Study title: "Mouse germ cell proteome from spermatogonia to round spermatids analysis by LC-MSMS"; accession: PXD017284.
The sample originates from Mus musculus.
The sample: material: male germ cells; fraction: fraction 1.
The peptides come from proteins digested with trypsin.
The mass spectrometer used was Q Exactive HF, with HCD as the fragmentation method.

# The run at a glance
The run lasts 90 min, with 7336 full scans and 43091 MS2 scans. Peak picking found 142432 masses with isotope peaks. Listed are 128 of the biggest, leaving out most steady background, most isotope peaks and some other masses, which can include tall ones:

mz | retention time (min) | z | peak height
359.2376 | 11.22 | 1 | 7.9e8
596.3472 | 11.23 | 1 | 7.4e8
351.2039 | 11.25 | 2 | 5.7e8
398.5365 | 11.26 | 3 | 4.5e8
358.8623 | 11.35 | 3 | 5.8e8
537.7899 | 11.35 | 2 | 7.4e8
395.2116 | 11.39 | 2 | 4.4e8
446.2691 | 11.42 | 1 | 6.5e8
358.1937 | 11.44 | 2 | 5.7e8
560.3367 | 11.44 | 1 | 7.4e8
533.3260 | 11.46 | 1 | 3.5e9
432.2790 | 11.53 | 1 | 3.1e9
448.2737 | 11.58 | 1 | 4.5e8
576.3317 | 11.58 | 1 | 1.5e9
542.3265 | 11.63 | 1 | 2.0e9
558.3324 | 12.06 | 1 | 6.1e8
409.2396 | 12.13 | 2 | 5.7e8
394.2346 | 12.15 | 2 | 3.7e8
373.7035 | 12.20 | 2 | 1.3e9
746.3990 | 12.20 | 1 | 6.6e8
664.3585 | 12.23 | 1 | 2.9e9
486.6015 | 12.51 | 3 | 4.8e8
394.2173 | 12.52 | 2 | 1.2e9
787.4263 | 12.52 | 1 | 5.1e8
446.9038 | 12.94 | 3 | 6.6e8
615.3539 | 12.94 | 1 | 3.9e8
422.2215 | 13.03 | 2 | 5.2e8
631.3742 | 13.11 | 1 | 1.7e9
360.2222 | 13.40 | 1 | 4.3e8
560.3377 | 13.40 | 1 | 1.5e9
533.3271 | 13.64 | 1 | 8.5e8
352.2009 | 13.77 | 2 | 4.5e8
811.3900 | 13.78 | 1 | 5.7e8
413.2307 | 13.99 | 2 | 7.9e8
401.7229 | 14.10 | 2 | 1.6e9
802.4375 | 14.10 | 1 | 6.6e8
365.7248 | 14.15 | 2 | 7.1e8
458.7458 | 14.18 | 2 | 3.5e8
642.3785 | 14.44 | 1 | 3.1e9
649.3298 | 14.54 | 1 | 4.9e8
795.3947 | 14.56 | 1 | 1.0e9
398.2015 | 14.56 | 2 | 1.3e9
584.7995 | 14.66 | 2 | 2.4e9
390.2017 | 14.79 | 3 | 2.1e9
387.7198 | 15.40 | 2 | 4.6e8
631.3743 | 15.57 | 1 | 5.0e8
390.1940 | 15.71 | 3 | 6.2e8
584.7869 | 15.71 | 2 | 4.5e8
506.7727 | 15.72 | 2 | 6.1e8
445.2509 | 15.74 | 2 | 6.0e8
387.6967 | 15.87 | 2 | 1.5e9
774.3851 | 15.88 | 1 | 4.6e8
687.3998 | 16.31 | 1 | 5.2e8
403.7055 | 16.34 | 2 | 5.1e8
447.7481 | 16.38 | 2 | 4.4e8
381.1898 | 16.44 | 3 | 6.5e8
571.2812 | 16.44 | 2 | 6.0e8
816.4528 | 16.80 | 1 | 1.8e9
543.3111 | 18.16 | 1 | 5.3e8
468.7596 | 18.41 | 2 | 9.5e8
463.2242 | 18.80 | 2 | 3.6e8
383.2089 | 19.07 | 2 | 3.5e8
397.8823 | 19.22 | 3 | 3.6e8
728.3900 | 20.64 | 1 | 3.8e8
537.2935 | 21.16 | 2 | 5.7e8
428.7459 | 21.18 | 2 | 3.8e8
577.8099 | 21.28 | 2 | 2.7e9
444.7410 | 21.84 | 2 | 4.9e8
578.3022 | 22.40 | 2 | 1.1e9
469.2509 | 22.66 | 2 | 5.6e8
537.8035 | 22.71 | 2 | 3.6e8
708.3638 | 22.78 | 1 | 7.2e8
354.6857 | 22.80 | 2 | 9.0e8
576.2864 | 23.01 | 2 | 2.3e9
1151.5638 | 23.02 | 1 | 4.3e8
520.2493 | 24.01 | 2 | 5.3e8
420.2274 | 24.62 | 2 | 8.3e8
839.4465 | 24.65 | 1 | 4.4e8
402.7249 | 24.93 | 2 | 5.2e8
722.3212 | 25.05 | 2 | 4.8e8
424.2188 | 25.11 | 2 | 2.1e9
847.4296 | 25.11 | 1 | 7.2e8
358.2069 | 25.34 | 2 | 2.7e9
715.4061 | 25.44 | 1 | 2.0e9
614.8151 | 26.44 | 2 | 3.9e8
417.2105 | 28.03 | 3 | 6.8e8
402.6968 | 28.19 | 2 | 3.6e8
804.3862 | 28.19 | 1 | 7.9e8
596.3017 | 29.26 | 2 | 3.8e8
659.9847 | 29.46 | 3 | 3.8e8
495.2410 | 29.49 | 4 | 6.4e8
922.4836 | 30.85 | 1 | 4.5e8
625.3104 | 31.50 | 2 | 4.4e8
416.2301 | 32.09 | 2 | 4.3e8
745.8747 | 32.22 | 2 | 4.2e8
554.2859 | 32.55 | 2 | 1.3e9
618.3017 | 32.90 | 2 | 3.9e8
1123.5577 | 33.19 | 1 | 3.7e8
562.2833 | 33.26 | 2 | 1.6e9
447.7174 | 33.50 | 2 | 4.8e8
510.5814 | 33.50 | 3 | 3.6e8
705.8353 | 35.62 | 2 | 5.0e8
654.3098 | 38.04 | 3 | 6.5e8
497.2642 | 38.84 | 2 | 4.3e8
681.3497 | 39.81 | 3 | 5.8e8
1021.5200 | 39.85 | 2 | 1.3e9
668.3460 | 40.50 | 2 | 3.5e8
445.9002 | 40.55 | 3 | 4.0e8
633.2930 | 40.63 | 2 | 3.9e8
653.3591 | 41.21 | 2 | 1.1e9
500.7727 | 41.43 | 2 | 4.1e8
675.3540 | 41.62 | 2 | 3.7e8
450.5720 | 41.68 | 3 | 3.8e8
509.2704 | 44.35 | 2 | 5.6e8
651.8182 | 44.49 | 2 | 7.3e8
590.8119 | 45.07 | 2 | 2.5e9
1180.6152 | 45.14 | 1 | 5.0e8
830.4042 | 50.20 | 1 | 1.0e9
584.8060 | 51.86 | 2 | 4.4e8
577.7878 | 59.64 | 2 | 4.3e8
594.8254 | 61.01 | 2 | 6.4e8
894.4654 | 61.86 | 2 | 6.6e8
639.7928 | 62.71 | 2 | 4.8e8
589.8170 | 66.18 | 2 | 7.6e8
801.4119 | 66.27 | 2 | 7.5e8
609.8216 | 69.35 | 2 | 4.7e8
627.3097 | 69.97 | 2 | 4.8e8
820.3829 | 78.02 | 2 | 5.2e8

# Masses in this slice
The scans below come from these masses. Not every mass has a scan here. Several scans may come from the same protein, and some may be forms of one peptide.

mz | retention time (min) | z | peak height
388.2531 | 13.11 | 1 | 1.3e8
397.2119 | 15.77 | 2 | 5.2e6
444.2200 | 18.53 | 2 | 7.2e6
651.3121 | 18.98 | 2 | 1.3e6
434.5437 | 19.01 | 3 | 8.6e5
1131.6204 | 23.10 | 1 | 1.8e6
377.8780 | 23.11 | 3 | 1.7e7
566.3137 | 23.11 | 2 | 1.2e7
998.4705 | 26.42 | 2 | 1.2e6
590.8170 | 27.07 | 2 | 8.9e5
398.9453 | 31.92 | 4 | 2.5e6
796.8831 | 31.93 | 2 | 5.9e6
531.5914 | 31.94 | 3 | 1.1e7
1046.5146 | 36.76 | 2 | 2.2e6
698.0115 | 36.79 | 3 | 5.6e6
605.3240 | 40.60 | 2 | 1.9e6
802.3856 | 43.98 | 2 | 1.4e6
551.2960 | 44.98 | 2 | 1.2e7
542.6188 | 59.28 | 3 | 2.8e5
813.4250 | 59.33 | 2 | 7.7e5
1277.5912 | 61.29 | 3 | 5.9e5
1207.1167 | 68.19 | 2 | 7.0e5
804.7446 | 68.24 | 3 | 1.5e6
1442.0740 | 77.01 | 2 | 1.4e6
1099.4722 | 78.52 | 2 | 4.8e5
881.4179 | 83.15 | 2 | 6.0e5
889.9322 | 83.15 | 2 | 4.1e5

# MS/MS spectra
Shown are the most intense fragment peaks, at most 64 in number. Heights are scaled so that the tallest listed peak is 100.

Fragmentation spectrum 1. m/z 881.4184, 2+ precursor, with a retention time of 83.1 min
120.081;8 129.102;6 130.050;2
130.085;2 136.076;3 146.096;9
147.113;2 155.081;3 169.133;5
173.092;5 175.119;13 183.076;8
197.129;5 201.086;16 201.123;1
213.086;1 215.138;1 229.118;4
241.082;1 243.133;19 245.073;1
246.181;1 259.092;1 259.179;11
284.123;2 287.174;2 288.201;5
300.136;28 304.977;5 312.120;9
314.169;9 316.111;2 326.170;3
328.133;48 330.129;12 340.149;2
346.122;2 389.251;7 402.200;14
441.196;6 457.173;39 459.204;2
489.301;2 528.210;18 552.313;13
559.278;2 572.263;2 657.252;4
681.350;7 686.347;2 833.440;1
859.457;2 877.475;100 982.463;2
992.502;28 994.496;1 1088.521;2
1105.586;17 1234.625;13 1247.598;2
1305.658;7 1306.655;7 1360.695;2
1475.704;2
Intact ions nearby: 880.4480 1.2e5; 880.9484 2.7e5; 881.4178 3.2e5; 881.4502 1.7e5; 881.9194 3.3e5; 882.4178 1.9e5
First choice: C(+39.99)AIEAELDPVEYTLR
Conf.: 0.70
Other possibilities: none of these, 0.30
Protein: Ribonuclease P protein subunit p20 (Pop7, Q9DCH2), if the peptide is right
Peaks accounted for:
120.081;8 [?] 129.102;6 [?] 130.050;2 [?]
130.085;2 [?] 136.076;3 [immonium Y] 146.096;9 [?]
147.113;2 [?] 155.081;3 [?] 169.133;5 [int PV-CO]
173.092;5 [int EA-CO] 175.119;13 [y1] 183.076;8 [int EA-H2O]
197.129;5 [int PV] 201.086;16 [int EA] 201.123;1 [int LD-CO]
213.086;1 [int DP] 215.138;1 [int TL] 229.118;4 [int LD]
241.082;1 [?] 243.133;19 [int IE] 245.073;1 [?]
246.181;1 [?] 259.092;1 [?] 259.179;11 [?]
284.123;2 [?] 287.174;2 [?] 288.201;5 [y2]
300.136;28 [a3] 304.977;5 [?] 312.120;9 [int EAE-H2O]
314.169;9 [int AIE] 316.111;2 [?] 326.170;3 [int LDP]
328.133;48 [b3] 330.129;12 [int EAE] 340.149;2 [?]
346.122;2 [?] 389.251;7 [y3] 402.200;14 [?]
441.196;6 [int DPVE] 457.173;39 [b4] 459.204;2 [?]
489.301;2 [?] 528.210;18 [b5] 552.313;13 [y4]
559.278;2 [?] 572.263;2 [?] 657.252;4 [b6]
681.350;7 [y5] 686.347;2 [?] 833.440;1 [?]
859.457;2 [y7-H2O] 877.475;100 [y7] 982.463;2 [?]
992.502;28 [y8] 994.496;1 [?] 1088.521;2 [?]
1105.586;17 [y9] 1234.625;13 [y10] 1247.598;2 [?]
1305.658;7 [y11] 1306.655;7 [y11 M+1] 1360.695;2 [?]
1475.704;2 [?]

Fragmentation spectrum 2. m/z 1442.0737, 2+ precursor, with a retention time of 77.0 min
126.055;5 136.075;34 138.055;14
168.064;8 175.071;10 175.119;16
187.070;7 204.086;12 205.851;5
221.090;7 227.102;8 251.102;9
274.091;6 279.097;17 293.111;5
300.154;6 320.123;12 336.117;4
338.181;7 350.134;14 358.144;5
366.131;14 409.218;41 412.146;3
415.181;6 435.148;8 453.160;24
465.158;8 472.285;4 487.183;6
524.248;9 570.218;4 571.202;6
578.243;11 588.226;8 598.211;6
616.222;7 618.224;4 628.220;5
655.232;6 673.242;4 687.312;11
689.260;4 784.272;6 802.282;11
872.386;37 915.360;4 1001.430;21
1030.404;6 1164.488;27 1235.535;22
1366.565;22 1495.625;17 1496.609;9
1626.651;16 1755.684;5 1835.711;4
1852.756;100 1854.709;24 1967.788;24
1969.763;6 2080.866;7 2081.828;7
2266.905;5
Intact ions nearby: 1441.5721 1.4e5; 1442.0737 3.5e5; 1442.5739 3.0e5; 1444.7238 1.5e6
First choice: SSYDYGELDPEMEMAYEGQYDAYR at M+1
Conf.: 0.99
Protein: A-kinase anchor protein 8-like (Akap8l, Q9R0L7)
Peaks accounted for:
126.055;5 [?] 136.075;34 [immonium Y] 138.055;14 [?]
168.064;8 [?] 175.071;10 [b2] 175.119;16 [y1]
187.070;7 [int GE] 204.086;12 [?] 205.851;5 [?]
221.090;7 [int YG] 227.102;8 [int PE] 251.102;9 [int SY]
274.091;6 [?] 279.097;17 [int YD] 293.111;5 [int YE]
300.154;6 [int GEL] 320.123;12 [b3-H2O] 336.117;4 [int DYG]
338.181;7 [y2] 350.134;14 [int YGE] 358.144;5 [int PEM]
366.131;14 [int SYD] 409.218;41 [y3] 412.146;3 [?]
415.181;6 [int GELD] 435.148;8 [b4-H2O] 453.160;24 [b4]
465.158;8 [int DYGE] 472.285;4 [?] 487.183;6 [int PEME]
524.248;9 [y4] 570.218;4 [?] 571.202;6 [?]
578.243;11 [?] 588.226;8 [a5] 598.211;6 [b5-H2O]
616.222;7 [b5] 618.224;4 [int PEMEM] 628.220;5 [?]
655.232;6 [b6-H2O] 673.242;4 [b6] 687.312;11 [y5]
689.260;4 [int PEMEMA] 784.272;6 [b7-H2O] 802.282;11 [b7]
872.386;37 [y7] 915.360;4 [b8] 1001.430;21 [y8]
1030.404;6 [b9] 1164.488;27 [y9] 1235.535;22 [y10]
1366.565;22 [y11] 1495.625;17 [y12] 1496.609;9 [?]
1626.651;16 [y13] 1755.684;5 [y14] 1835.711;4 [y15-NH3]
1852.756;100 [y15] 1854.709;24 [?] 1967.788;24 [y16]
1969.763;6 [?] 2080.866;7 [y17] 2081.828;7 [?]
2266.905;5 [y19]

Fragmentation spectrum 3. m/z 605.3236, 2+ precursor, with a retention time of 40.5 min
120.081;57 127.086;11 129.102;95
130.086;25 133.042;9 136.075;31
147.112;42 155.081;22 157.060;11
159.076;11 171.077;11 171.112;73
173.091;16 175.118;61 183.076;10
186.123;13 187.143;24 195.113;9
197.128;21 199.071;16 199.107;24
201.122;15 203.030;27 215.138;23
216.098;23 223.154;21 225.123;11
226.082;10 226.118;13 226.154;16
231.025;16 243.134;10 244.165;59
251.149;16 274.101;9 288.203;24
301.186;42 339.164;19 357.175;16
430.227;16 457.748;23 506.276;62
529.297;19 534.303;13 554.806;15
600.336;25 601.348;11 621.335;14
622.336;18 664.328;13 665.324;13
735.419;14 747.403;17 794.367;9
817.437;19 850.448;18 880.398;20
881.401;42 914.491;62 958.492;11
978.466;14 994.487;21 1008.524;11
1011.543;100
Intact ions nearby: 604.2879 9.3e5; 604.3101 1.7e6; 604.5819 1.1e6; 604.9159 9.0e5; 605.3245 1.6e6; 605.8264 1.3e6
First choice: TPPPSEELLAR
Conf.: 0.99
Protein: Peptide chain release factor 1-like, mitochondrial (Mtrf1l, Q8BJU9)
Peaks accounted for:
120.081;57 [?] 127.086;11 [?] 129.102;95 [?]
130.086;25 [?] 133.042;9 [?] 136.075;31 [?]
147.112;42 [?] 155.081;22 [?] 157.060;11 [?]
159.076;11 [?] 171.077;11 [?] 171.112;73 [a2]
173.091;16 [?] 175.118;61 [y1] 183.076;10 [?]
186.123;13 [?] 187.143;24 [?] 195.113;9 [?]
197.128;21 [?] 199.071;16 [?] 199.107;24 [b2]
201.122;15 [?] 203.030;27 [?] 215.138;23 [?]
216.098;23 [?] 223.154;21 [?] 225.123;11 [?]
226.082;10 [?] 226.118;13 [?] 226.154;16 [?]
231.025;16 [?] 243.134;10 [?] 244.165;59 [?]
251.149;16 [?] 274.101;9 [?] 288.203;24 [?]
301.186;42 [y5 2+] 339.164;19 [?] 357.175;16 [?]
430.227;16 [?] 457.748;23 [y8 2+] 506.276;62 [y9 2+]
529.297;19 [?] 534.303;13 [?] 554.806;15 [y10 2+]
600.336;25 [?] 601.348;11 [?] 621.335;14 [?]
622.336;18 [?] 664.328;13 [?] 665.324;13 [?]
735.419;14 [?] 747.403;17 [?] 794.367;9 [?]
817.437;19 [y7] 850.448;18 [?] 880.398;20 [?]
881.401;42 [?] 914.491;62 [y8] 958.492;11 [?]
978.466;14 [?] 994.487;21 [?] 1008.524;11 [?]
1011.543;100 [y9]

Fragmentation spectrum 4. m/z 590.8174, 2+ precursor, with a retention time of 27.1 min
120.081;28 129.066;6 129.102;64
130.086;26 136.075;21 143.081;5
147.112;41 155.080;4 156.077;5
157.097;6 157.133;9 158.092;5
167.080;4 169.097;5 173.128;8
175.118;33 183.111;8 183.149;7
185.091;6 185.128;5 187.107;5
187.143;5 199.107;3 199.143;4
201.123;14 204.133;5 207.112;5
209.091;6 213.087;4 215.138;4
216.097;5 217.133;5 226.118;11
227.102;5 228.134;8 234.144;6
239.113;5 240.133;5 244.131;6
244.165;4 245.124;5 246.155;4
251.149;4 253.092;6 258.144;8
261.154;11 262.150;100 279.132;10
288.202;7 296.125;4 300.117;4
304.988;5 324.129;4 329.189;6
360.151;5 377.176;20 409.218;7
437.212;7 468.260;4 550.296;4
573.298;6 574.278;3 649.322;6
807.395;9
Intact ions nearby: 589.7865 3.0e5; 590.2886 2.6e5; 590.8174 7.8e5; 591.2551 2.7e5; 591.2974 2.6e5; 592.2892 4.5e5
First choice: IAN(+0.98)HLQELNK
Conf.: 0.98
Protein: BAG family molecular chaperone regulator 1 (Bag1, Q60739)
Peaks accounted for:
120.081;28 [?] 129.066;6 [?] 129.102;64 [y1-H2O]
130.086;26 [y1-NH3] 136.075;21 [?] 143.081;5 [?]
147.112;41 [y1] 155.080;4 [?] 156.077;5 [?]
157.097;6 [?] 157.133;9 [a2] 158.092;5 [?]
167.080;4 [?] 169.097;5 [?] 173.128;8 [?]
175.118;33 [?] 183.111;8 [?] 183.149;7 [?]
185.091;6 [?] 185.128;5 [b2] 187.107;5 [?]
187.143;5 [?] 199.107;3 [?] 199.143;4 [?]
201.123;14 [?] 204.133;5 [?] 207.112;5 [?]
209.091;6 [?] 213.087;4 [?] 215.138;4 [?]
216.097;5 [?] 217.133;5 [?] 226.118;11 [?]
227.102;5 [?] 228.134;8 [?] 234.144;6 [?]
239.113;5 [?] 240.133;5 [?] 244.131;6 [y2-NH3]
244.165;4 [?] 245.124;5 [?] 246.155;4 [?]
251.149;4 [?] 253.092;6 [?] 258.144;8 [?]
261.154;11 [y2] 262.150;100 [?] 279.132;10 [?]
288.202;7 [?] 296.125;4 [?] 300.117;4 [?]
304.988;5 [?] 324.129;4 [?] 329.189;6 [?]
360.151;5 [?] 377.176;20 [?] 409.218;7 [a4]
437.212;7 [b4] 468.260;4 [?] 550.296;4 [b5]
573.298;6 [?] 574.278;3 [?] 649.322;6 [?]
807.395;9 [b7]

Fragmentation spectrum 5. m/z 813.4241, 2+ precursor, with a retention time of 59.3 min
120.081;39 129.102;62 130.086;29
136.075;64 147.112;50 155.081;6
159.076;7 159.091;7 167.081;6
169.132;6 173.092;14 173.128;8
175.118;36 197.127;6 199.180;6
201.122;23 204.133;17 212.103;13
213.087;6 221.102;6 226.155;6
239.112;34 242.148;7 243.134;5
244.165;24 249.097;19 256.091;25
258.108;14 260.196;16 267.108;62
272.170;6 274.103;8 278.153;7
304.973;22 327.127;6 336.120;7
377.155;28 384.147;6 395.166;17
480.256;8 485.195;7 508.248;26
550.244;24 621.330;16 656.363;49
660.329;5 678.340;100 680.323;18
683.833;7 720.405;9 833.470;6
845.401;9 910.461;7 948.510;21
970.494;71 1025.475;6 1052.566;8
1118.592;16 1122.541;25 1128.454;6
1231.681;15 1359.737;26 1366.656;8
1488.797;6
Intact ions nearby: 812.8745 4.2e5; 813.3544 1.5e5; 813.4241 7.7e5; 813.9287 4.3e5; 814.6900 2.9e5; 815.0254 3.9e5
First choice: HEQILVLDPPSDLK + a sodium ion in place of a proton (+21.982 Da) (site open)
Conf.: 0.90
Protein: Vesicle-associated membrane protein-associated protein A (Vapa, Q9WV55)
Peaks accounted for:
120.081;39 [?] 129.102;62 [y1-H2O] 130.086;29 [y1-NH3]
136.075;64 [?] 147.112;50 [y1] 155.081;6 [?]
159.076;7 [?] 159.091;7 [?] 167.081;6 [?]
169.132;6 [?] 173.092;14 [?] 173.128;8 [?]
175.118;36 [?] 197.127;6 [?] 199.180;6 [?]
201.122;23 [?] 204.133;17 [?] 212.103;13 [?]
213.087;6 [?] 221.102;6 [?] 226.155;6 [?]
239.112;34 [a2] 242.148;7 [int QI] 243.134;5 [?]
244.165;24 [?] 249.097;19 [b2-H2O] 256.091;25 [?]
258.108;14 [int EQ] 260.196;16 [y2] 267.108;62 [b2]
272.170;6 [?] 274.103;8 [?] 278.153;7 [?]
304.973;22 [?] 327.127;6 [?] 336.120;7 [?]
377.155;28 [b3-H2O] 384.147;6 [?] 395.166;17 [b3]
480.256;8 [a4] 485.195;7 [?] 508.248;26 [b4]
550.244;24 [?] 621.330;16 [b5] 656.363;49 [y6]
660.329;5 [?] 678.340;100 [?] 680.323;18 [?]
683.833;7 [b12 2+] 720.405;9 [b6] 833.470;6 [?]
845.401;9 [?] 910.461;7 [?] 948.510;21 [?]
970.494;71 [b8] 1025.475;6 [?] 1052.566;8 [?]
1118.592;16 [y10] 1122.541;25 [?] 1128.454;6 [?]
1231.681;15 [y11] 1359.737;26 [y12] 1366.656;8 [b12]
1488.797;6 [y13]

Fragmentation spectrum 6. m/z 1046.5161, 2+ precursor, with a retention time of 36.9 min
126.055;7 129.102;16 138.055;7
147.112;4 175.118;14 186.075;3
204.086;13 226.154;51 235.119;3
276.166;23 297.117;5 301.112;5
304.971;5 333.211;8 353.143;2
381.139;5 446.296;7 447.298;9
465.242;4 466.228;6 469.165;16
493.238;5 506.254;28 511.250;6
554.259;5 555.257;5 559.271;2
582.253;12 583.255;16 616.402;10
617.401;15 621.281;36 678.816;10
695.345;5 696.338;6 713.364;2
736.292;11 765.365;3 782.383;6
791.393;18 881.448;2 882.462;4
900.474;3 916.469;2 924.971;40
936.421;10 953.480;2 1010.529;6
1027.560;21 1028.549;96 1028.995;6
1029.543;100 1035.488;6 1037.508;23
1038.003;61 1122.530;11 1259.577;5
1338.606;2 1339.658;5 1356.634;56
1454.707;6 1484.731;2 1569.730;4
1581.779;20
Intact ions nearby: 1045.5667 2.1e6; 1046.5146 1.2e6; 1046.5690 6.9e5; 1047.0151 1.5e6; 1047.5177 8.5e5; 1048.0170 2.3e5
First choice: QDGPLPKPHSVSLN(+0.98)DTETR
Conf.: 0.99
Protein: Vesicle-associated membrane protein-associated protein A (Vapa, Q9WV55)
Peaks accounted for:
126.055;7 [?] 129.102;16 [?] 138.055;7 [?]
147.112;4 [?] 175.118;14 [y1] 186.075;3 [?]
204.086;13 [?] 226.154;51 [int PK] 235.119;3 [int PH]
276.166;23 [y2] 297.117;5 [?] 301.112;5 [b3]
304.971;5 [?] 333.211;8 [?] 353.143;2 [?]
381.139;5 [b4-NH3] 446.296;7 [?] 447.298;9 [?]
465.242;4 [?] 466.228;6 [?] 469.165;16 [?]
493.238;5 [b5-H2O] 506.254;28 [y4] 511.250;6 [b5]
554.259;5 [?] 555.257;5 [?] 559.271;2 [?]
582.253;12 [?] 583.255;16 [?] 616.402;10 [?]
617.401;15 [?] 621.281;36 [y5] 678.816;10 [y12 2+]
695.345;5 [?] 696.338;6 [?] 713.364;2 [?]
736.292;11 [?] 765.365;3 [?] 782.383;6 [y14-H2O 2+]
791.393;18 [y14 2+] 881.448;2 [?] 882.462;4 [?]
900.474;3 [?] 916.469;2 [y17-NH3 2+] 924.971;40 [y17 2+]
936.421;10 [y8] 953.480;2 [b9-NH3] 1010.529;6 [?]
1027.560;21 [?] 1028.549;96 [?] 1028.995;6 [?]
1029.543;100 [?] 1035.488;6 [y9] 1037.508;23 [prec-H2O 2+]
1038.003;61 [prec-NH3 2+] 1122.530;11 [y10] 1259.577;5 [y11]
1338.606;2 [y12-H2O] 1339.658;5 [?] 1356.634;56 [y12]
1454.707;6 [b14-NH3] 1484.731;2 [y13] 1569.730;4 [b15-NH3]
1581.779;20 [y14]

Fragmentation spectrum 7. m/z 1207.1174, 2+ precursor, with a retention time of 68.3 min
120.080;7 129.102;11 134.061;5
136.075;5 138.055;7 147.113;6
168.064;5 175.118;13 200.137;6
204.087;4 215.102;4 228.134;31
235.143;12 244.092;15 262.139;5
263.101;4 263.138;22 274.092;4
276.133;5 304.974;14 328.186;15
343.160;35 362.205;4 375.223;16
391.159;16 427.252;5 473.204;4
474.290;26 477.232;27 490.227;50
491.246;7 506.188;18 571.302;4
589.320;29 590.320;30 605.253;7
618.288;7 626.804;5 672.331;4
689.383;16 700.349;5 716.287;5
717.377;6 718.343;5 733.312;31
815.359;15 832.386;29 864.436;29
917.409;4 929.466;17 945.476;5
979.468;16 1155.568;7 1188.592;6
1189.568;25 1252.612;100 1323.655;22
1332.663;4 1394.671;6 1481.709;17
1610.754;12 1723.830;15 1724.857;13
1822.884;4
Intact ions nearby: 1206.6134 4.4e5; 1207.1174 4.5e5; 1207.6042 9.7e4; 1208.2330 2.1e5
First choice: YVVDIVIESAAPPEPVKDGEER at M+1
Conf.: 0.99
Protein: S phase cyclin A-associated protein in the ER (Scaper, F8VQ70)
Peaks accounted for:
120.080;7 [?] 129.102;11 [?] 134.061;5 [?]
136.075;5 [immonium Y] 138.055;7 [?] 147.113;6 [?]
168.064;5 [?] 175.118;13 [y1] 200.137;6 [?]
204.087;4 [?] 215.102;4 [int VD] 228.134;31 [?]
235.143;12 [a2] 244.092;15 [?] 262.139;5 [?]
263.101;4 [?] 263.138;22 [b2] 274.092;4 [?]
276.133;5 [?] 304.974;14 [?] 328.186;15 [int VDI]
343.160;35 [?] 362.205;4 [b3] 375.223;16 [?]
391.159;16 [?] 427.252;5 [int VVDI] 473.204;4 [y4-NH3]
474.290;26 [?] 477.232;27 [b4] 490.227;50 [y4]
491.246;7 [?] 506.188;18 [?] 571.302;4 [?]
589.320;29 [?] 590.320;30 [b5] 605.253;7 [y5]
618.288;7 [y11-NH3 2+] 626.804;5 [y11 2+] 672.331;4 [?]
689.383;16 [b6] 700.349;5 [?] 716.287;5 [?]
717.377;6 [?] 718.343;5 [?] 733.312;31 [?]
815.359;15 [?] 832.386;29 [?] 864.436;29 [?]
917.409;4 [?] 929.466;17 [y8] 945.476;5 [?]
979.468;16 [?] 1155.568;7 [y10] 1188.592;6 [?]
1189.568;25 [?] 1252.612;100 [y11] 1323.655;22 [y12]
1332.663;4 [?] 1394.671;6 [y13] 1481.709;17 [y14]
1610.754;12 [y15] 1723.830;15 [y16] 1724.857;13 [?]
1822.884;4 [y17]

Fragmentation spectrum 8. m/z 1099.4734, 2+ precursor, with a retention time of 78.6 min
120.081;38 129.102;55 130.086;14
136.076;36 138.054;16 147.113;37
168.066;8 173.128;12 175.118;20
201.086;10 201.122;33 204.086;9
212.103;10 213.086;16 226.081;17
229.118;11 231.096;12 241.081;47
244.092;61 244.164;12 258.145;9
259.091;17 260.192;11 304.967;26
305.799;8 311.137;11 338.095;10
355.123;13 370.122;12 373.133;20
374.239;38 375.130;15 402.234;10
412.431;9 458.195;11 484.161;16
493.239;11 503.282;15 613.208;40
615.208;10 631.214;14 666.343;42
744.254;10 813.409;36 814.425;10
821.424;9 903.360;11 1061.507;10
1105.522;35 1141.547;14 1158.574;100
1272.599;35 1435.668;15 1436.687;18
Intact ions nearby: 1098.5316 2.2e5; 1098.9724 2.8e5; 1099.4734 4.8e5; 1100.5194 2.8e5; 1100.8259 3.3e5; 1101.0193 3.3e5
First choice: EEENEMYNPTFFYENLK at M+1
Conf.: 0.99
Protein: U11/U12 small nuclear ribonucleoprotein 48 kDa protein (Snrnp48, Q9D361)
Peaks accounted for:
120.081;38 [immonium F] 129.102;55 [y1-H2O] 130.086;14 [y1-NH3]
136.076;36 [immonium Y] 138.054;16 [?] 147.113;37 [y1]
168.066;8 [?] 173.128;12 [?] 175.118;20 [?]
201.086;10 [?] 201.122;33 [?] 204.086;9 [?]
212.103;10 [int NP] 213.086;16 [?] 226.081;17 [int EN-H2O]
229.118;11 [?] 231.096;12 [a2] 241.081;47 [b2-H2O]
244.092;61 [int EN] 244.164;12 [?] 258.145;9 [?]
259.091;17 [b2] 260.192;11 [y2] 304.967;26 [?]
305.799;8 [?] 311.137;11 [int FY] 338.095;10 [?]
355.123;13 [int EEN-H2O] 370.122;12 [b3-H2O] 373.133;20 [int EEN]
374.239;38 [y3] 375.130;15 [int NEM] 402.234;10 [?]
412.431;9 [?] 458.195;11 [?] 484.161;16 [b4-H2O]
493.239;11 [int PTFF] 503.282;15 [y4] 613.208;40 [b5-H2O]
615.208;10 [?] 631.214;14 [b5] 666.343;42 [y5]
744.254;10 [b6-H2O] 813.409;36 [y6] 814.425;10 [?]
821.424;9 [?] 903.360;11 [?] 1061.507;10 [y8]
1105.522;35 [?] 1141.547;14 [y9-NH3] 1158.574;100 [y9]
1272.599;35 [y10] 1435.668;15 [y11] 1436.687;18 [?]

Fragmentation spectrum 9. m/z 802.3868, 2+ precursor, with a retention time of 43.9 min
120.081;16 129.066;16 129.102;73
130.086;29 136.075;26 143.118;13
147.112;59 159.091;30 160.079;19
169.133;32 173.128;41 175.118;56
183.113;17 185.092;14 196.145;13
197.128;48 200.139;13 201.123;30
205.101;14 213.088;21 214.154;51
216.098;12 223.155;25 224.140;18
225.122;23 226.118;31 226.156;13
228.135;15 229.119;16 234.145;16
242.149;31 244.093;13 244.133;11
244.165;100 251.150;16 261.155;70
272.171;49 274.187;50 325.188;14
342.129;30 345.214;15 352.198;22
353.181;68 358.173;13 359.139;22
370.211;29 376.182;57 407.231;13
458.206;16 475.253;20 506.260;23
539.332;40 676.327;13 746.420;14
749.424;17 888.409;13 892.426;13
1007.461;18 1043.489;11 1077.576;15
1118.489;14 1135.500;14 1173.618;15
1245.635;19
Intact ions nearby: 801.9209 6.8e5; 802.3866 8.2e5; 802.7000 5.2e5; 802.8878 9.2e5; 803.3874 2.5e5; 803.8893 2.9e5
First choice: QLQVQDSGSWVN(+0.98)NK
Conf.: 0.95
Protein: S phase cyclin A-associated protein in the ER (Scaper, F8VQ70)
Peaks accounted for:
120.081;16 [?] 129.066;16 [?] 129.102;73 [y1-H2O]
130.086;29 [y1-NH3] 136.075;26 [?] 143.118;13 [?]
147.112;59 [y1] 159.091;30 [immonium W] 160.079;19 [?]
169.133;32 [?] 173.128;41 [?] 175.118;56 [?]
183.113;17 [?] 185.092;14 [?] 196.145;13 [?]
197.128;48 [?] 200.139;13 [?] 201.123;30 [?]
205.101;14 [?] 213.088;21 [?] 214.154;51 [a2]
216.098;12 [?] 223.155;25 [?] 224.140;18 [b2-H2O]
225.122;23 [b2-NH3] 226.118;31 [?] 226.156;13 [?]
228.135;15 [?] 229.119;16 [?] 234.145;16 [?]
242.149;31 [b2] 244.093;13 [?] 244.133;11 [y2-NH3]
244.165;100 [?] 251.150;16 [?] 261.155;70 [y2]
272.171;49 [?] 274.187;50 [?] 325.188;14 [?]
342.129;30 [?] 345.214;15 [?] 352.198;22 [b3-H2O]
353.181;68 [b3-NH3] 358.173;13 [y3-H2O] 359.139;22 [?]
370.211;29 [b3] 376.182;57 [y3] 407.231;13 [?]
458.206;16 [?] 475.253;20 [y4] 506.260;23 [?]
539.332;40 [?] 676.327;13 [?] 746.420;14 [?]
749.424;17 [?] 888.409;13 [?] 892.426;13 [y8]
1007.461;18 [?] 1043.489;11 [?] 1077.576;15 [?]
1118.489;14 [y10-NH3] 1135.500;14 [y10] 1173.618;15 [?]
1245.635;19 [?]

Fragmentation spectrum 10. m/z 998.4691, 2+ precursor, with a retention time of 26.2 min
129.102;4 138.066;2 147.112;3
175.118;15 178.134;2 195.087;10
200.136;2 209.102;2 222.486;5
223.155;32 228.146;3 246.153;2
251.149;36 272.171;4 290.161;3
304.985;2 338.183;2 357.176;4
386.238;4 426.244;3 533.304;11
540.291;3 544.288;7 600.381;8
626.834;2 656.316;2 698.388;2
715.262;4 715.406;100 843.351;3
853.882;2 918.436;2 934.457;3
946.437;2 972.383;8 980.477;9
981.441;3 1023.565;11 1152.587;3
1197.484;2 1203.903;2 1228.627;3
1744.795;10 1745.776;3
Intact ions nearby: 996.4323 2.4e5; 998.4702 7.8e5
First choice: HLSSTSDDEPLSSVNHAAK at M+1
Conf.: 0.90
Protein: Cap-specific mRNA (nucleoside-2'-O-)-methyltransferase 1 (Cmtr1, Q9DBC3)
Peaks accounted for:
129.102;4 [y1-H2O] 138.066;2 [?] 147.112;3 [y1]
175.118;15 [?] 178.134;2 [?] 195.087;10 [?]
200.136;2 [?] 209.102;2 [?] 222.486;5 [?]
223.155;32 [a2] 228.146;3 [?] 246.153;2 [?]
251.149;36 [b2] 272.171;4 [?] 290.161;3 [?]
304.985;2 [?] 338.183;2 [b3] 357.176;4 [?]
386.238;4 [?] 426.244;3 [y4] 533.304;11 [?]
540.291;3 [y5] 544.288;7 [?] 600.381;8 [?]
626.834;2 [?] 656.316;2 [?] 698.388;2 [?]
715.262;4 [?] 715.406;100 [?] 843.351;3 [b8]
853.882;2 [b16 2+] 918.436;2 [?] 934.457;3 [?]
946.437;2 [?] 972.383;8 [b9] 980.477;9 [?]
981.441;3 [?] 1023.565;11 [y10] 1152.587;3 [y11]
1197.484;2 [?] 1203.903;2 [?] 1228.627;3 [?]
1744.795;10 [y17] 1745.776;3 [?]

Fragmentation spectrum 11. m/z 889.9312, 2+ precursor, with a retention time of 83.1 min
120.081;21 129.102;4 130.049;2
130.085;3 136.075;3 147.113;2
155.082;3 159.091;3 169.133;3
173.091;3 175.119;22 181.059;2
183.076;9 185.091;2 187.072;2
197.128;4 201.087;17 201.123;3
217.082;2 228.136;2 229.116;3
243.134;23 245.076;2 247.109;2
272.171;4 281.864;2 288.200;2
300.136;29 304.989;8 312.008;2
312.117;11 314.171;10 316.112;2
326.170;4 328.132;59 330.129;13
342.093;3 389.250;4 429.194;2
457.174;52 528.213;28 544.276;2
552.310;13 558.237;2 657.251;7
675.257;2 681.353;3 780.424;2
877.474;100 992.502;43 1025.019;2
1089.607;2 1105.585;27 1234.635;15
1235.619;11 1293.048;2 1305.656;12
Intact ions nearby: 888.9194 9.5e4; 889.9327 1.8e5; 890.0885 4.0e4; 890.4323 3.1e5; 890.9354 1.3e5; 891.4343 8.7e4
First choice: C(+57.02)AIEAELDPVEYTLR
Conf.: 0.99
Protein: Ribonuclease P protein subunit p20 (Pop7, Q9DCH2)
Peaks accounted for:
120.081;21 [?] 129.102;4 [?] 130.049;2 [?]
130.085;3 [?] 136.075;3 [immonium Y] 147.113;2 [?]
155.082;3 [?] 159.091;3 [?] 169.133;3 [?]
173.091;3 [?] 175.119;22 [y1] 181.059;2 [?]
183.076;9 [?] 185.091;2 [?] 187.072;2 [?]
197.128;4 [?] 201.087;17 [?] 201.123;3 [?]
217.082;2 [?] 228.136;2 [?] 229.116;3 [?]
243.134;23 [?] 245.076;2 [?] 247.109;2 [?]
272.171;4 [?] 281.864;2 [?] 288.200;2 [y2]
300.136;29 [?] 304.989;8 [?] 312.008;2 [?]
312.117;11 [int EAE-H2O] 314.171;10 [int AIE] 316.112;2 [?]
326.170;4 [int LDP] 328.132;59 [?] 330.129;13 [int EAE]
342.093;3 [?] 389.250;4 [y3] 429.194;2 [int AELD]
457.174;52 [?] 528.213;28 [?] 544.276;2 [?]
552.310;13 [y4] 558.237;2 [?] 657.251;7 [?]
675.257;2 [?] 681.353;3 [y5] 780.424;2 [y6]
877.474;100 [y7] 992.502;43 [y8] 1025.019;2 [?]
1089.607;2 [?] 1105.585;27 [y9] 1234.635;15 [y10]
1235.619;11 [?] 1293.048;2 [?] 1305.656;12 [y11]

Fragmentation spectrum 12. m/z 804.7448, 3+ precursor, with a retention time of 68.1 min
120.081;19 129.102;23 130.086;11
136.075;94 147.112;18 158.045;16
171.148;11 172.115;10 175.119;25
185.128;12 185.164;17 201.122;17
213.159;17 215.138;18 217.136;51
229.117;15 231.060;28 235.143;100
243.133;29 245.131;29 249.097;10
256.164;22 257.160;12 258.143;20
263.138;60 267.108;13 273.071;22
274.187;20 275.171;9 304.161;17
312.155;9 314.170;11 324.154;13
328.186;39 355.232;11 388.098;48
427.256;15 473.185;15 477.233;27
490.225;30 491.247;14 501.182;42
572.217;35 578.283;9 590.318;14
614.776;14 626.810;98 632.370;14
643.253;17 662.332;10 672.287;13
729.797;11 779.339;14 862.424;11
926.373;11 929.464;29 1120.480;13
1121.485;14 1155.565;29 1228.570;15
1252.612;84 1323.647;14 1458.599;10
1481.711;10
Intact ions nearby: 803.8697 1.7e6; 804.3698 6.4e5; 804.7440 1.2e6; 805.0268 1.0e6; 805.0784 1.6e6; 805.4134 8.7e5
First choice: YVVDIVIESAAPPEPVKDGEER
Conf.: 0.99
Protein: S phase cyclin A-associated protein in the ER (Scaper, F8VQ70)
Peaks accounted for:
120.081;19 [?] 129.102;23 [?] 130.086;11 [?]
136.075;94 [immonium Y] 147.112;18 [?] 158.045;16 [?]
171.148;11 [?] 172.115;10 [?] 175.119;25 [y1]
185.128;12 [?] 185.164;17 [int IV-CO] 201.122;17 [int DI-CO]
213.159;17 [int IV] 215.138;18 [int IE-CO] 217.136;51 [?]
229.117;15 [int DI] 231.060;28 [?] 235.143;100 [a2]
243.133;29 [int IE] 245.131;29 [?] 249.097;10 [?]
256.164;22 [?] 257.160;12 [?] 258.143;20 [?]
263.138;60 [b2] 267.108;13 [?] 273.071;22 [?]
274.187;20 [?] 275.171;9 [?] 304.161;17 [y2]
312.155;9 [?] 314.170;11 [int VVD] 324.154;13 [int PPE]
328.186;39 [int VDI] 355.232;11 [?] 388.098;48 [?]
427.256;15 [int VVDI] 473.185;15 [?] 477.233;27 [b4]
490.225;30 [y4] 491.247;14 [?] 501.182;42 [?]
572.217;35 [?] 578.283;9 [y10 2+] 590.318;14 [b5]
614.776;14 [?] 626.810;98 [y11 2+] 632.370;14 [?]
643.253;17 [?] 662.332;10 [y12 2+] 672.287;13 [?]
729.797;11 [?] 779.339;14 [?] 862.424;11 [y16 2+]
926.373;11 [?] 929.464;29 [y8] 1120.480;13 [?]
1121.485;14 [?] 1155.565;29 [y10] 1228.570;15 [?]
1252.612;84 [y11] 1323.647;14 [y12] 1458.599;10 [?]
1481.711;10 [y14]

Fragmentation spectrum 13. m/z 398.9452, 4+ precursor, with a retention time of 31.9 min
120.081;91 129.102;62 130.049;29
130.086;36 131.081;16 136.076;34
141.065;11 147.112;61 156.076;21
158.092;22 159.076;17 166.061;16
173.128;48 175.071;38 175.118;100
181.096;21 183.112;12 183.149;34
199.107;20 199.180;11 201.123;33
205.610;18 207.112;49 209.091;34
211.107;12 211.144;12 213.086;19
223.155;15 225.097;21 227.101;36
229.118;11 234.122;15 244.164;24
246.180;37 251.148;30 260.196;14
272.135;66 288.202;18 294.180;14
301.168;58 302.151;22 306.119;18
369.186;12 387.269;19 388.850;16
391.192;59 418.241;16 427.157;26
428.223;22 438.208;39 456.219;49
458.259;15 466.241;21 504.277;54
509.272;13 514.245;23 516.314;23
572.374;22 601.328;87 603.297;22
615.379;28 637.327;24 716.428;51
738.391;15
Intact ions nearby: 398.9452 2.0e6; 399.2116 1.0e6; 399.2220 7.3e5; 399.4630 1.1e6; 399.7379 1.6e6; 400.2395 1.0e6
First choice: DSLLHSSDHPLSER
Conf.: 0.98
Protein: S phase cyclin A-associated protein in the ER (Scaper, F8VQ70)
Peaks accounted for:
120.081;91 [?] 129.102;62 [?] 130.049;29 [?]
130.086;36 [?] 131.081;16 [?] 136.076;34 [?]
141.065;11 [?] 147.112;61 [?] 156.076;21 [?]
158.092;22 [y1-NH3] 159.076;17 [?] 166.061;16 [?]
173.128;48 [?] 175.071;38 [a2] 175.118;100 [y1]
181.096;21 [?] 183.112;12 [?] 183.149;34 [?]
199.107;20 [?] 199.180;11 [?] 201.123;33 [?]
205.610;18 [?] 207.112;49 [?] 209.091;34 [?]
211.107;12 [?] 211.144;12 [?] 213.086;19 [?]
223.155;15 [?] 225.097;21 [?] 227.101;36 [?]
229.118;11 [?] 234.122;15 [?] 244.164;24 [?]
246.180;37 [?] 251.148;30 [?] 260.196;14 [?]
272.135;66 [?] 288.202;18 [?] 294.180;14 [?]
301.168;58 [y5 2+] 302.151;22 [?] 306.119;18 [?]
369.186;12 [?] 387.269;19 [?] 388.850;16 [y10 3+]
391.192;59 [y3] 418.241;16 [?] 427.157;26 [int HSSD]
428.223;22 [?] 438.208;39 [?] 456.219;49 [?]
458.259;15 [?] 466.241;21 [?] 504.277;54 [y4]
509.272;13 [?] 514.245;23 [y9 2+] 516.314;23 [?]
572.374;22 [?] 601.328;87 [y5] 603.297;22 [?]
615.379;28 [?] 637.327;24 [?] 716.428;51 [?]
738.391;15 [y6]
Looks chimeric with: RDPSVGEHTVEVLR/4 at m/z 399.21, with b2 272.135, y2 288.202, b3 369.186, y3 387.269, b4 456.219, y4 516.314, y5 615.379, y6 716.428

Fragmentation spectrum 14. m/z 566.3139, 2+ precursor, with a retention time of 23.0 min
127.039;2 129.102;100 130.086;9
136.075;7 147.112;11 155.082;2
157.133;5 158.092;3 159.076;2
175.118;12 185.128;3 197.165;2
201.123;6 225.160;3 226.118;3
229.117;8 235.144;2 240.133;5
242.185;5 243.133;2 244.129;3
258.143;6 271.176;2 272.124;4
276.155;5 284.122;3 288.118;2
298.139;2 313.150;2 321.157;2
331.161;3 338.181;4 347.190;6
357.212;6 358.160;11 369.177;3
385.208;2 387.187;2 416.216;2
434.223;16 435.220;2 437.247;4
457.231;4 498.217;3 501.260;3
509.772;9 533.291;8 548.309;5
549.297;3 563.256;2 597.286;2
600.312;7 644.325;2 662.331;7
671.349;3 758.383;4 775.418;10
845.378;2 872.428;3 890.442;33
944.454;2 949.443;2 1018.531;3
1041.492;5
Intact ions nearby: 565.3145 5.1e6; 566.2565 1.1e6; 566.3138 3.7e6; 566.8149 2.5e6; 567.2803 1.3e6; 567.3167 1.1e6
First choice: LKDLEVSAEK
Conf.: 0.99
Protein: BAG family molecular chaperone regulator 1 (Bag1, Q60739)
Peaks accounted for:
127.039;2 [?] 129.102;100 [y1-H2O] 130.086;9 [y1-NH3]
136.075;7 [?] 147.112;11 [y1] 155.082;2 [?]
157.133;5 [?] 158.092;3 [?] 159.076;2 [?]
175.118;12 [?] 185.128;3 [?] 197.165;2 [?]
201.123;6 [?] 225.160;3 [b2-NH3] 226.118;3 [?]
229.117;8 [?] 235.144;2 [?] 240.133;5 [?]
242.185;5 [b2] 243.133;2 [?] 244.129;3 [?]
258.143;6 [y2-H2O] 271.176;2 [?] 272.124;4 [?]
276.155;5 [y2] 284.122;3 [?] 288.118;2 [int SAE]
298.139;2 [?] 313.150;2 [?] 321.157;2 [?]
331.161;3 [?] 338.181;4 [?] 347.190;6 [y3]
357.212;6 [b3] 358.160;11 [int DLE] 369.177;3 [?]
385.208;2 [?] 387.187;2 [int EVSA] 416.216;2 [y4-H2O]
434.223;16 [y4] 435.220;2 [?] 437.247;4 [?]
457.231;4 [int DLEV] 498.217;3 [?] 501.260;3 [y9-NH3 2+]
509.772;9 [y9 2+] 533.291;8 [y5] 548.309;5 [?]
549.297;3 [?] 563.256;2 [?] 597.286;2 [?]
600.312;7 [?] 644.325;2 [y6-H2O] 662.331;7 [y6]
671.349;3 [?] 758.383;4 [y7-NH3] 775.418;10 [y7]
845.378;2 [?] 872.428;3 [y8-H2O] 890.442;33 [y8]
944.454;2 [?] 949.443;2 [?] 1018.531;3 [y9]
1041.492;5 [?]

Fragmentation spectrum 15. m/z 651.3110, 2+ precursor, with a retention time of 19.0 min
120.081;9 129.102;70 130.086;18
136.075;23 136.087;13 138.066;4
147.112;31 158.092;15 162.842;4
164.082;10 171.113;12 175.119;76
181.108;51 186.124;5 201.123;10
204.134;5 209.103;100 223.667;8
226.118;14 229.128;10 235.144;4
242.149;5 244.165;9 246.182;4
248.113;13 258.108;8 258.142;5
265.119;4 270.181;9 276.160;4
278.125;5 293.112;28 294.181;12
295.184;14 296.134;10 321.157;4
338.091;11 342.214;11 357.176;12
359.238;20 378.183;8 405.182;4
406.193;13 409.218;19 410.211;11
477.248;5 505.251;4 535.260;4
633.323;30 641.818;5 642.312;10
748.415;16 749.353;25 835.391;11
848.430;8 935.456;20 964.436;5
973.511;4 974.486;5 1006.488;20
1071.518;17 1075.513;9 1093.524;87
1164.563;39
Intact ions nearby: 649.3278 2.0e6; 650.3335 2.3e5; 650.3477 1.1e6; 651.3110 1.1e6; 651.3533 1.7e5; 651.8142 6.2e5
First choice: HASASVGGPEAYR
Conf.: 0.99
Protein: Peptide chain release factor 1-like, mitochondrial (Mtrf1l, Q8BJU9)
Peaks accounted for:
120.081;9 [?] 129.102;70 [?] 130.086;18 [?]
136.075;23 [immonium Y] 136.087;13 [?] 138.066;4 [?]
147.112;31 [?] 158.092;15 [y1-NH3] 162.842;4 [?]
164.082;10 [?] 171.113;12 [?] 175.119;76 [y1]
181.108;51 [a2] 186.124;5 [?] 201.123;10 [?]
204.134;5 [?] 209.103;100 [b2] 223.667;8 [?]
226.118;14 [?] 229.128;10 [?] 235.144;4 [?]
242.149;5 [?] 244.165;9 [?] 246.182;4 [?]
248.113;13 [?] 258.108;8 [?] 258.142;5 [int ASV]
265.119;4 [?] 270.181;9 [?] 276.160;4 [?]
278.125;5 [b3-H2O] 293.112;28 [?] 294.181;12 [?]
295.184;14 [?] 296.134;10 [b3] 321.157;4 [y2-NH3]
338.091;11 [?] 342.214;11 [?] 357.176;12 [?]
359.238;20 [?] 378.183;8 [?] 405.182;4 [?]
406.193;13 [?] 409.218;19 [y3] 410.211;11 [?]
477.248;5 [?] 505.251;4 [?] 535.260;4 [b6-H2O]
633.323;30 [?] 641.818;5 [?] 642.312;10 [prec-H2O 2+]
748.415;16 [?] 749.353;25 [y7] 835.391;11 [?]
848.430;8 [y8] 935.456;20 [y9] 964.436;5 [b11]
973.511;4 [?] 974.486;5 [?] 1006.488;20 [y10]
1071.518;17 [?] 1075.513;9 [y11-H2O] 1093.524;87 [y11]
1164.563;39 [y12]

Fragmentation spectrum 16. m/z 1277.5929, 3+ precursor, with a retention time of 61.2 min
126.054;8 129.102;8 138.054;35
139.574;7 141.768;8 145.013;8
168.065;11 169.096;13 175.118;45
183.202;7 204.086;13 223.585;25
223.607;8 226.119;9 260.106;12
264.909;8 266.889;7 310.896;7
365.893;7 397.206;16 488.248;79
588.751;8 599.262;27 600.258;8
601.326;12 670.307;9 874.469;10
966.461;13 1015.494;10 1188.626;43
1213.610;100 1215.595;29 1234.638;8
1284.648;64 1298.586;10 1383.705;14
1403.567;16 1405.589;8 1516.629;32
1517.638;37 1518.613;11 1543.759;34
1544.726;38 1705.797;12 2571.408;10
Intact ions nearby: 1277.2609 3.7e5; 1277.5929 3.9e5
First choice: NSGSSQDSSVHTSEIPAIDSDAVC(+57.02)VAPQNTTALPTDR at M+3
Conf.: 0.90
Protein: S phase cyclin A-associated protein in the ER (Scaper, F8VQ70)
Peaks accounted for:
126.054;8 [?] 129.102;8 [?] 138.054;35 [?]
139.574;7 [?] 141.768;8 [?] 145.013;8 [?]
168.065;11 [?] 169.096;13 [int PA] 175.118;45 [y1]
183.202;7 [?] 204.086;13 [?] 223.585;25 [?]
223.607;8 [?] 226.119;9 [int PQ] 260.106;12 [int VC(+57.02)]
264.909;8 [?] 266.889;7 [?] 310.896;7 [?]
365.893;7 [?] 397.206;16 [int PAID] 488.248;79 [y4]
588.751;8 [?] 599.262;27 [int PAIDSD] 600.258;8 [?]
601.326;12 [y5] 670.307;9 [?] 874.469;10 [y8]
966.461;13 [?] 1015.494;10 [?] 1188.626;43 [?]
1213.610;100 [y11] 1215.595;29 [?] 1234.638;8 [?]
1284.648;64 [y12] 1298.586;10 [?] 1383.705;14 [y13]
1403.567;16 [b14] 1405.589;8 [?] 1516.629;32 [b15]
1517.638;37 [b15 M+1] 1518.613;11 [?] 1543.759;34 [y14]
1544.726;38 [?] 1705.797;12 [?] 2571.408;10 [?]

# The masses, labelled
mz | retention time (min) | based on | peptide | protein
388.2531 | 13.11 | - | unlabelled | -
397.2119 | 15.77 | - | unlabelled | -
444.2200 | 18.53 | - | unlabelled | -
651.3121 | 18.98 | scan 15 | HASASVGGPEAYR | Mtrf1l
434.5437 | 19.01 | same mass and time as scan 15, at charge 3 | HASASVGGPEAYR | Mtrf1l
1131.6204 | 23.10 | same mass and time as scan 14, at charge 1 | LKDLEVSAEK | Bag1
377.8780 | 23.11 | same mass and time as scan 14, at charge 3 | LKDLEVSAEK | Bag1
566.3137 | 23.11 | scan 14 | LKDLEVSAEK | Bag1
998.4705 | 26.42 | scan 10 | HLSSTSDDEPLSSVNHAAK at M+1 | Cmtr1
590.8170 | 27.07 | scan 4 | IAN(+0.98)HLQELNK | Bag1
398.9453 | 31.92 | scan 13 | DSLLHSSDHPLSER | Scaper
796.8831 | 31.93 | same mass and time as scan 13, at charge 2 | DSLLHSSDHPLSER | Scaper
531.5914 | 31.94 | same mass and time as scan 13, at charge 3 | DSLLHSSDHPLSER | Scaper
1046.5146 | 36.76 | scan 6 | QDGPLPKPHSVSLN(+0.98)DTETR | Vapa
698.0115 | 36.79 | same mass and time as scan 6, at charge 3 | QDGPLPKPHSVSLN(+0.98)DTETR | Vapa
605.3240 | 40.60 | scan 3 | TPPPSEELLAR | Mtrf1l
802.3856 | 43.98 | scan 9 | QLQVQDSGSWVN(+0.98)NK | Scaper
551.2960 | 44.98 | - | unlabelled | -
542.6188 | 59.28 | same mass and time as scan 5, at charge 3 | HEQILVLDPPSDLK and a sodium ion in place of a proton (+21.982 Da), position not fixed by the fragments | Vapa
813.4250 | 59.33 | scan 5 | HEQILVLDPPSDLK and a sodium ion in place of a proton (+21.982 Da), position not fixed by the fragments | Vapa
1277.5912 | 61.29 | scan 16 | NSGSSQDSSVHTSEIPAIDSDAVC(+57.02)VAPQNTTALPTDR at M+3 | Scaper
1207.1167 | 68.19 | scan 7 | YVVDIVIESAAPPEPVKDGEER at M+1 | Scaper
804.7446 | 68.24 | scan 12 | YVVDIVIESAAPPEPVKDGEER | Scaper
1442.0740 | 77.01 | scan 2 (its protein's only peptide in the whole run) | SSYDYGELDPEMEMAYEGQYDAYR at M+1 | Akap8l (rests on one peptide)
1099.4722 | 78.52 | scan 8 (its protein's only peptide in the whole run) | EEENEMYNPTFFYENLK at M+1 | Snrnp48 (rests on one peptide)
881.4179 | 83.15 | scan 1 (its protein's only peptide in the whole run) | C(+39.99)AIEAELDPVEYTLR (uncertain) | Pop7, if the peptide is right (rests on one peptide)
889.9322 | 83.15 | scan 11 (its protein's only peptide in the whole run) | C(+57.02)AIEAELDPVEYTLR | Pop7 (rests on one peptide)

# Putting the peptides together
- Scans 3 and 15: 2 peptides of Peptide chain release factor 1-like, mitochondrial (Mtrf1l, Q8BJU9). These scans cover residues 21-31 and 172-184 of its 373 residues.
- Scans 4 and 14: 2 peptides of BAG family molecular chaperone regulator 1 (Bag1, Q60739). These scans cover residues 243-262 of its 355 residues.
- Scans 5 and 6: 2 peptides of Vesicle-associated membrane protein-associated protein A (Vapa, Q9WV55). These scans cover residues 11-24 and 155-173 of its 249 residues.
- Scans 7, 9, 12, 13 and 16: 4 peptides of S phase cyclin A-associated protein in the ER (Scaper, F8VQ70). These scans cover residues 327-340, 353-389, 843-864 and 914-927 of its 1398 residues.